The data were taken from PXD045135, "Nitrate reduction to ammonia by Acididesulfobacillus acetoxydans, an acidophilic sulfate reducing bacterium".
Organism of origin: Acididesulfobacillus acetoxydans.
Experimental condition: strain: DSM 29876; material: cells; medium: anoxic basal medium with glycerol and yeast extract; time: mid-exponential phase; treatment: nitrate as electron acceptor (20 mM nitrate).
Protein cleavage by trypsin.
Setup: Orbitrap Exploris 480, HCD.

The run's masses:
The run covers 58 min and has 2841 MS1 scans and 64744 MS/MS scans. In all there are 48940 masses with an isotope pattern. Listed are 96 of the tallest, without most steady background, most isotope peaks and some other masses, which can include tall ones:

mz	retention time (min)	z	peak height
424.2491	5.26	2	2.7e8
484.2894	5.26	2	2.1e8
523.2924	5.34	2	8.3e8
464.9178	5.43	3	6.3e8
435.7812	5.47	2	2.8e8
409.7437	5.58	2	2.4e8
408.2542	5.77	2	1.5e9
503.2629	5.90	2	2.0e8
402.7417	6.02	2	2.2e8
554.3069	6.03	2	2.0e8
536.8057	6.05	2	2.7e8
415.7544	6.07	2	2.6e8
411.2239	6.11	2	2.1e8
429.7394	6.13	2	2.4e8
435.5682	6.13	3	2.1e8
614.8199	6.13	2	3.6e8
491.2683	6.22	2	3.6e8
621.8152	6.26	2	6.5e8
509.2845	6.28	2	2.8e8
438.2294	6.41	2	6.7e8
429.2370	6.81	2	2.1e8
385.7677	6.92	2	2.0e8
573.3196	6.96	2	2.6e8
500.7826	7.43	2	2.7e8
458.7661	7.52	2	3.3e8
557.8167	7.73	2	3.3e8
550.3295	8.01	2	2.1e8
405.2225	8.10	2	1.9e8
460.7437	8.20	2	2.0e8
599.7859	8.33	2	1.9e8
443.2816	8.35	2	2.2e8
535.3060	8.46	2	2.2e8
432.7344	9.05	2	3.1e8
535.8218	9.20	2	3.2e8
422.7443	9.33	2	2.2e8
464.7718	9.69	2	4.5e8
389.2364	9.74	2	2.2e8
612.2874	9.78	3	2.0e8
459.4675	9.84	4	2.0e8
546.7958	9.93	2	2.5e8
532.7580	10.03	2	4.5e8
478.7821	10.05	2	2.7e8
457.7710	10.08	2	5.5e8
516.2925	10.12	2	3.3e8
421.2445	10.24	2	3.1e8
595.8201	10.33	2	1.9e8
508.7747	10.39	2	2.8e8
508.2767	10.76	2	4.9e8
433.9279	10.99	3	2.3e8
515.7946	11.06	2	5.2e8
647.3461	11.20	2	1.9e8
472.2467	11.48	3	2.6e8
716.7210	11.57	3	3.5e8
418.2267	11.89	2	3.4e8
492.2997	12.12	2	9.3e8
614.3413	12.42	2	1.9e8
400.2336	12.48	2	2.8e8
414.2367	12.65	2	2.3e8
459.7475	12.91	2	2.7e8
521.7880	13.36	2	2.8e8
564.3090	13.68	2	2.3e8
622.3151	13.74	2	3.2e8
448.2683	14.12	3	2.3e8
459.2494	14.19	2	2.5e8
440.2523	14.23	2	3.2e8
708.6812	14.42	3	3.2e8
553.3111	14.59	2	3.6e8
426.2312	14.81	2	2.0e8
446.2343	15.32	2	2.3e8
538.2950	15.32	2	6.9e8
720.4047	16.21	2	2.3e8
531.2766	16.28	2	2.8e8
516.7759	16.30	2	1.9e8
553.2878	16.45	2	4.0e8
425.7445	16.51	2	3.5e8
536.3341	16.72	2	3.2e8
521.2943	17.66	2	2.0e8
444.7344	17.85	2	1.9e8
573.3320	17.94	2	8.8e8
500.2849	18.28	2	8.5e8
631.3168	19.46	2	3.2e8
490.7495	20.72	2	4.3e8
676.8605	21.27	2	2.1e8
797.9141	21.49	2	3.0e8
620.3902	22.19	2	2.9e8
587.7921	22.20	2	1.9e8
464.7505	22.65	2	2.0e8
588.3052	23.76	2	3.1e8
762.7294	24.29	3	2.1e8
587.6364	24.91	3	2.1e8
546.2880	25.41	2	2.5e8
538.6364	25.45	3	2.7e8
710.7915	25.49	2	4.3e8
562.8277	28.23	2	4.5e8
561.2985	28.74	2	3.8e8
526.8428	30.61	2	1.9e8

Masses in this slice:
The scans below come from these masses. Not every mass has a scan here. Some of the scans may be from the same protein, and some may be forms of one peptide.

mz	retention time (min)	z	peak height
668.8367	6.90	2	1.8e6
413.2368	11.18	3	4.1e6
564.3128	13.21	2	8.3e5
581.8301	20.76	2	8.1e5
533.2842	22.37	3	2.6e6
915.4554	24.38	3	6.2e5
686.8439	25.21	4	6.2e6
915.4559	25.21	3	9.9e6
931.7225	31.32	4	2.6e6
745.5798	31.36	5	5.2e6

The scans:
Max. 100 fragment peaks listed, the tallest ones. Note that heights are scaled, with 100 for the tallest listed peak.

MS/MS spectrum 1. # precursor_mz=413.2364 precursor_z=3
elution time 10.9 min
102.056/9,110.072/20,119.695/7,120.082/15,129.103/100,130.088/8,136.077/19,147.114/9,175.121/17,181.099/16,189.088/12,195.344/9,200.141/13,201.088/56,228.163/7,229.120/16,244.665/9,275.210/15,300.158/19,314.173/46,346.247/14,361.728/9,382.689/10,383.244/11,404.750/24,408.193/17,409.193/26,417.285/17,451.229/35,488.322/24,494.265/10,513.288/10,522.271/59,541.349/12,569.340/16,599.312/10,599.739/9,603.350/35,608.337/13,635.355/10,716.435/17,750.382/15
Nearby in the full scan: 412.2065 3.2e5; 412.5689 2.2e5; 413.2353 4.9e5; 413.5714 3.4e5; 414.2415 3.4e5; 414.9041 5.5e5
Match: AT[-18.0106]PQAALDAAAKK, 80%
From: Bacterial extracellular solute-binding protein (DEACI_1310, A0A8S0XVX2), if the peptide is right
Peak annotations:
y1-H2O	129.103
y1-NH3	130.088
y1	147.114
y5++	244.665
y2	275.210
ALD internal	300.158
y3	346.247
y4	417.285
b5	451.229
y5	488.322
b6	522.271
y6	603.350
b7	635.355
y7	716.435
b8	750.382

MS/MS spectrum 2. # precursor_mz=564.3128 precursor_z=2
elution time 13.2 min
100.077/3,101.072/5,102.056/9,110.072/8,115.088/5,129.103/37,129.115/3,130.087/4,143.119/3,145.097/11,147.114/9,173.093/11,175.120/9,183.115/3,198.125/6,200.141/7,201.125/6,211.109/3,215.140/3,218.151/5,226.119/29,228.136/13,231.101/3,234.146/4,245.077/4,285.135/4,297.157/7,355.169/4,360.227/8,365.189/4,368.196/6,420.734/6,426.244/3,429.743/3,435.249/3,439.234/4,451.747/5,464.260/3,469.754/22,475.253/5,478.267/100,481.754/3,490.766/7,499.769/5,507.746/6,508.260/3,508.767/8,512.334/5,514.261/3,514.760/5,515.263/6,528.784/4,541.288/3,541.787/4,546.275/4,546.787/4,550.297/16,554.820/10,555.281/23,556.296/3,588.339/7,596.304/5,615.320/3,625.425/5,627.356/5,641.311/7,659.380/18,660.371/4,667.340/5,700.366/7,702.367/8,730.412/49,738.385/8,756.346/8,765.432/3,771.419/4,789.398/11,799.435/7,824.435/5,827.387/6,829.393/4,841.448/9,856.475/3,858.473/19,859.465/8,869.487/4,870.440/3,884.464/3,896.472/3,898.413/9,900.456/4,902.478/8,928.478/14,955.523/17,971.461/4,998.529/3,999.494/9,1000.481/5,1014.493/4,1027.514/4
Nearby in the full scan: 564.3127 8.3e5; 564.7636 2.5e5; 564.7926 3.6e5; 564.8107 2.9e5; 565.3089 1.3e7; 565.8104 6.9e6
Match: ATPQAALDAAAK, 99%
From: Bacterial extracellular solute-binding protein (DEACI_1310, A0A8S0XVX2)
Peak annotations:
immonium Q	101.072
y1-H2O	129.103
y1-NH3	130.087
a2	145.097
y1	147.114
b2	173.093
y2-H2O	200.141
y2-NH3	201.125
y2	218.151
PQA internal	297.157
y4	360.227
PQAA internal	368.196
y9-H2O++	420.734
y9++	429.743
y10-NH3++	469.754
y5	475.253
y10++	478.267
y11++	528.784
y6	588.339
PQAALD internal	596.304
y7	659.380
y8	730.412
y9-NH3	841.448
y9	858.473
y10	955.523
Probably mixed in: LNLSHTVMSK, charge 2, m/z 565.31; its peaks: b2 228.136, y2 234.146, y3 365.189, y4 464.260, y6 702.367, b7 765.432, y7 789.398, b8 896.472, y8 902.478

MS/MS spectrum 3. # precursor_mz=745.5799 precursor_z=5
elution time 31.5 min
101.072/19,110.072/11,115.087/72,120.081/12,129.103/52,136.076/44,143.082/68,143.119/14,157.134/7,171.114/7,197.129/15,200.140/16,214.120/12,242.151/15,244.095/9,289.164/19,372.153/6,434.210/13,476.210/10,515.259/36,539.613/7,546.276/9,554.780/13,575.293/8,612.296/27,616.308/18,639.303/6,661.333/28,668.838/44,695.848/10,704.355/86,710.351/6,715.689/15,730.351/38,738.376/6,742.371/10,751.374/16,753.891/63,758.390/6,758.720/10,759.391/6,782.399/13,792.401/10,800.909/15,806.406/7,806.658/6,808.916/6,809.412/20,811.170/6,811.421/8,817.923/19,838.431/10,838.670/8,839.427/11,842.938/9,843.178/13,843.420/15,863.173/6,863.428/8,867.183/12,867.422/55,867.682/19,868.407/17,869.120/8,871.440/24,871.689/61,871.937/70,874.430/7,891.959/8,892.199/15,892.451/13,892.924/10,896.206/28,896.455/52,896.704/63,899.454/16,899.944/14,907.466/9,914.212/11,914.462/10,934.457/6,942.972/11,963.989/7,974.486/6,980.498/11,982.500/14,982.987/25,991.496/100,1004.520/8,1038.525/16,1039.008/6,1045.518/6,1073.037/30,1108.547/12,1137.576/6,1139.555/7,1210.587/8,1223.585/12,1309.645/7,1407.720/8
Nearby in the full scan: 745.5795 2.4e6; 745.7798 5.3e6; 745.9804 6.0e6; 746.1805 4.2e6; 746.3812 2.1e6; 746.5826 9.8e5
Match: AAVNEQTYKDFLAKYPSYQVALDQLHNTPENR, 99%
From: Bacterial extracellular solute-binding protein (DEACI_1310, A0A8S0XVX2)
Peak annotations:
immonium Q	101.072
immonium H	110.072
a2	115.087
immonium F	120.081
immonium Y	136.076
b2	143.082
AV-CO internal	143.119
AV internal	171.114
AK internal	200.140
VN internal	214.120
b3	242.151
NE internal	244.095
y2	289.164
NEQ internal	372.153
y7++	434.210
y4	515.259
y9++	554.780
y10++	612.296
y5	616.308
y17+++	661.333
y11++	668.838
y12-NH3++	695.848
y12++	704.355
y18+++	715.689
y6	730.351
y13++	753.891
y19+++	758.390
y19+++ isotope	758.720
y14-H2O++	808.916
y14-NH3++	809.412
y14++	817.923
b15-NH3++	863.428
y7	867.422
b15++	871.937
y15++	899.454
y16-NH3++	934.457
y16++	942.972
b17++	963.989
y8	980.498
y17-H2O++	982.500
y17-NH3++	982.987
y17++	991.496
b18++	1045.518
y18++	1073.037
y9	1108.547
y10	1223.585
y12	1407.720

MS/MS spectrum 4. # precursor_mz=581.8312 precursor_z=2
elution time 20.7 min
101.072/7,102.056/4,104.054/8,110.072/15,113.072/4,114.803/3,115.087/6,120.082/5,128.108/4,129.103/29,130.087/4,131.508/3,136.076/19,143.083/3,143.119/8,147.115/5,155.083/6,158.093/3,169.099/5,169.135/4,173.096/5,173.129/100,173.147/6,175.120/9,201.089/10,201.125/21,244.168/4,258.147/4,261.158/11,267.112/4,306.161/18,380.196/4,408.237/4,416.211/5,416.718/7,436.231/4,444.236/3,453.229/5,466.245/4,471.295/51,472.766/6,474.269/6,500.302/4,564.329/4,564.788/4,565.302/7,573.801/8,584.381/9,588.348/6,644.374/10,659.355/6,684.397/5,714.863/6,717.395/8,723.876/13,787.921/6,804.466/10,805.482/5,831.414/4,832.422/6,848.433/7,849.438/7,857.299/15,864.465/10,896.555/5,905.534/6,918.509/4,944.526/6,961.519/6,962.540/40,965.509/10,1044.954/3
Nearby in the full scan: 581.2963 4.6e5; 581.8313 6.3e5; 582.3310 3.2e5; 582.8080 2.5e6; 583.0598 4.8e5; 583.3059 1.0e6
Match: TVGTGYLPINK, 99%
From: Bacterial extracellular solute-binding protein (DEACI_1310, A0A8S0XVX2)
Peak annotations:
y1-H2O	129.103
y1-NH3	130.087
immonium Y	136.076
y1	147.115
a2	173.129
b2	201.125
b3	258.147
y2	261.158
y4	471.295
y9-H2O++	472.766
y5	584.381
y7	804.466
y9-H2O	944.526
y9	962.540

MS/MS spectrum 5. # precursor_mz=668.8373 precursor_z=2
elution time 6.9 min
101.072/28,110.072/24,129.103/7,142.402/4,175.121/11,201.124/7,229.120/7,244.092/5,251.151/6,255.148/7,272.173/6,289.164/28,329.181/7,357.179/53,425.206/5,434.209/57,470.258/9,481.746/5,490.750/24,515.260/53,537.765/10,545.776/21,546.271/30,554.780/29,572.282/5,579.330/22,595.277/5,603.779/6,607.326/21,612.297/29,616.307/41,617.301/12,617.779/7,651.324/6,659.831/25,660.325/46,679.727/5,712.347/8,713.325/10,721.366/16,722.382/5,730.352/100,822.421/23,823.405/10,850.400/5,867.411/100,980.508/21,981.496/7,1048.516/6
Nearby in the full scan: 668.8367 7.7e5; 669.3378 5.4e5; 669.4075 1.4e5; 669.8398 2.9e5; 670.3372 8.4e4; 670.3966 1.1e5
Relative to scan 3, the neutral mass is about 2387.20 Da lighter. Recurring here: that scan's y4, y5, y6, y7, y7++, y8, y9++ and y10++.
Match: LDQLHNTPENR, 99%
From: Bacterial extracellular solute-binding protein (DEACI_1310, A0A8S0XVX2)
Peak annotations:
immonium Q	101.072
immonium H	110.072
y1	175.121
a2	201.124
b2	229.120
DQ internal	244.092
LH internal	251.151
y2	289.164
a3	329.181
b3	357.179
y7-H2O++	425.206
y7++	434.209
b4	470.258
y8-H2O++	481.746
y8++	490.750
y4	515.260
y9-H2O++	545.776
y9-NH3++	546.271
y9++	554.780
a5	579.330
y10-NH3++	603.779
b5	607.326
y10++	612.297
y5	616.307
prec-H2O++	659.831
prec-NH3++	660.325
y6-H2O	712.347
y6-NH3	713.325
b6	721.366
y6	730.352
b7	822.421
y7	867.411
y8	980.508
b9	1048.516

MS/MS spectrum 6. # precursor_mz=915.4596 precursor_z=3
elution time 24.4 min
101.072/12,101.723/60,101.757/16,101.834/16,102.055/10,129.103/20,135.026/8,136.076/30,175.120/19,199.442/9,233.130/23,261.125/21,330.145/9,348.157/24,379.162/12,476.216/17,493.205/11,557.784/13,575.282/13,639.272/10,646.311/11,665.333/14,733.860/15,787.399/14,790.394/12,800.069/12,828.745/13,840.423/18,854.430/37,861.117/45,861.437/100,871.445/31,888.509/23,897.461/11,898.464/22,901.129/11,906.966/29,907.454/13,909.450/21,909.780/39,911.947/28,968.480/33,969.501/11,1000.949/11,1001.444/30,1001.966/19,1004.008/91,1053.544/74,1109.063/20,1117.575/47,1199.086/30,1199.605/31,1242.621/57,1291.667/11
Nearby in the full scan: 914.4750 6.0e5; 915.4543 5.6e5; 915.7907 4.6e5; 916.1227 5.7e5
Match: YPSYQVALDQLHNTPENRVTEGGR, 99%
From: Bacterial extracellular solute-binding protein (DEACI_1310, A0A8S0XVX2)
Peak annotations:
immonium Q	101.072
immonium E	102.055
immonium Y	136.076
y1	175.120
a2	233.130
b2	261.125
b3-H2O	330.145
b3	348.157
SYQ internal	379.162
PSYQ internal	476.216
b4-H2O	493.205
y10++	557.784
PSYQV internal	575.282
b5	639.272
y12++	665.333
y13++	733.860
y14++	790.394
y22+++	828.745
y15++	854.430
y8-NH3	871.445
prec-H2O+++	909.450
prec-NH3+++	909.780
y16++	911.947
y17++	968.480
y18++	1004.008
y19++	1053.544
y20-NH3++	1109.063
y20++	1117.575
y21++	1199.086
y22++	1242.621

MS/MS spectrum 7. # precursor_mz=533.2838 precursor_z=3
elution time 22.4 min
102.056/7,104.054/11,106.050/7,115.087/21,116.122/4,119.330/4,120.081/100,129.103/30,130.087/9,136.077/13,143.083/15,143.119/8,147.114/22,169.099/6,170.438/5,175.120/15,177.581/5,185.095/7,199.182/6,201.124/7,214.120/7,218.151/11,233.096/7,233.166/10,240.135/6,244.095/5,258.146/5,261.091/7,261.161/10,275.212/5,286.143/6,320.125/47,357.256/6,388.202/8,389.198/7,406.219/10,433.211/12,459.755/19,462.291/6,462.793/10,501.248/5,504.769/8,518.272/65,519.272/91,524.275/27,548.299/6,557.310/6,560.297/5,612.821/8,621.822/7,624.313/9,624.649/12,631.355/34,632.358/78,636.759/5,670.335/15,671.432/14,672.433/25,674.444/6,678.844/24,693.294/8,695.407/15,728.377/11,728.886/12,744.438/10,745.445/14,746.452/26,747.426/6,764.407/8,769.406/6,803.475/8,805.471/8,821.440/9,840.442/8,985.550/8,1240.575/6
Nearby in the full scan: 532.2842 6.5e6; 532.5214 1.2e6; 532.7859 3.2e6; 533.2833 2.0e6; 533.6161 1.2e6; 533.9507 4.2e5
Match: AAVNEQTYKDFLAK, 99%
From: Bacterial extracellular solute-binding protein (DEACI_1310, A0A8S0XVX2)
Peak annotations:
immonium E	102.056
a2	115.087
immonium F	120.081
y1-H2O	129.103
y1-NH3	130.087
immonium Y	136.077
b2	143.083
y1	147.114
y2-NH3	201.124
y2	218.151
y9-H2O++	548.299
y9++	557.310
y10-H2O++	612.821
y10++	621.822
y11-NH3++	670.335
y11++	678.844
y12++	728.377
y8	985.550
Probably mixed in: GDFLLGQGTR, charge 2, m/z 532.28; its peaks: y1 175.120, b3 320.125, b4 433.211, y5 518.272, y6 631.355, y7 744.438

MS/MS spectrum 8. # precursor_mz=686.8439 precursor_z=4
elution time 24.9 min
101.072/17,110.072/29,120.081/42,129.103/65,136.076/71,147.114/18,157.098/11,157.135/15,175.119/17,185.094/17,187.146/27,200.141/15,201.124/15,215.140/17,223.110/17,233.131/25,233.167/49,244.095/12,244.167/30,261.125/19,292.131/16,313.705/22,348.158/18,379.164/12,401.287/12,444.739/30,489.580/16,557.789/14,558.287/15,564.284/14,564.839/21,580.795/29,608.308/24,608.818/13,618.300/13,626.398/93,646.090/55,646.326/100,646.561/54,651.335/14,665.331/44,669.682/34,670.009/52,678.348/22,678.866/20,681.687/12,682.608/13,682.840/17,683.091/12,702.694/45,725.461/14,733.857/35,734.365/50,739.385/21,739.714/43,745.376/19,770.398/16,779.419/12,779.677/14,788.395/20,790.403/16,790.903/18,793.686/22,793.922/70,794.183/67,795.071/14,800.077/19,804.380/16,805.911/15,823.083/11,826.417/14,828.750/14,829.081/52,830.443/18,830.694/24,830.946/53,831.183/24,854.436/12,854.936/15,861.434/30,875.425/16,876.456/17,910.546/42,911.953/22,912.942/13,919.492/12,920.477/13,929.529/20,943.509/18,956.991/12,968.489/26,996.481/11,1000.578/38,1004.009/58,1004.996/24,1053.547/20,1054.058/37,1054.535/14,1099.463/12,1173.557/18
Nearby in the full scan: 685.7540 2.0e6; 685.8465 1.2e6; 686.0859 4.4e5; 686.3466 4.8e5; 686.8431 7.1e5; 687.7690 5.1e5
Same neutral mass as scan 6, in a different charge state. Shared peaks include that scan's y13++, y14++, y15++, y16++, y17++, y18++, y19++ and y22+++.
Match: YPSYQVALDQLHNTPENRVTEGGR, 99%
From: Bacterial extracellular solute-binding protein (DEACI_1310, A0A8S0XVX2)
Peak annotations:
immonium Q	101.072
immonium H	110.072
immonium Y	136.076
y1	175.119
a2	233.131
EGG internal	244.095
b2	261.125
b3	348.158
SYQ internal	379.164
y8++	444.739
y13+++	489.580
y10++	557.789
y10++ isotope	558.287
y11++	608.308
PSYQVA internal	646.326
y12++	665.331
y18+++	669.682
y19+++	702.694
y13++	733.857
y20+++	745.376
y14++	790.403
y14++ isotope	790.903
y22+++	828.750
y15++	854.436
y15++ isotope	854.936
y16++	911.953
y17++	968.489
y18++	1004.009
y19++	1053.547

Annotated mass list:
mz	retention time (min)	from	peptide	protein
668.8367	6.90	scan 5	LDQLHNTPENR	Bacterial extracellular solute-binding protein (A0A8S0XVX2)
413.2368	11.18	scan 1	AT[-18.0106]PQAALDAAAKK (uncertain)	Bacterial extracellular solute-binding protein (A0A8S0XVX2), if the peptide is right
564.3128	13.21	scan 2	ATPQAALDAAAK	Bacterial extracellular solute-binding protein (A0A8S0XVX2)
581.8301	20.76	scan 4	TVGTGYLPINK	Bacterial extracellular solute-binding protein (A0A8S0XVX2)
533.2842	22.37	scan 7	AAVNEQTYKDFLAK	Bacterial extracellular solute-binding protein (A0A8S0XVX2)
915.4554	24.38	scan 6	YPSYQVALDQLHNTPENRVTEGGR	Bacterial extracellular solute-binding protein (A0A8S0XVX2)
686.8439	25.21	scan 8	YPSYQVALDQLHNTPENRVTEGGR	Bacterial extracellular solute-binding protein (A0A8S0XVX2)
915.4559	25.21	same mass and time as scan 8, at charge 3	YPSYQVALDQLHNTPENRVTEGGR	Bacterial extracellular solute-binding protein (A0A8S0XVX2)
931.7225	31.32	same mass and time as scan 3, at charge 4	AAVNEQTYKDFLAKYPSYQVALDQLHNTPENR	Bacterial extracellular solute-binding protein (A0A8S0XVX2)
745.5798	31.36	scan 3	AAVNEQTYKDFLAKYPSYQVALDQLHNTPENR	Bacterial extracellular solute-binding protein (A0A8S0XVX2)

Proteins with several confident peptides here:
- Scans 2, 3, 4, 5, 6, 7 and 8: 6 peptides of Bacterial extracellular solute-binding protein (DEACI_1310, A0A8S0XVX2). These scans cover residues 352-400 and 423-434 of its 450 residues. Scan 1 may belong here too.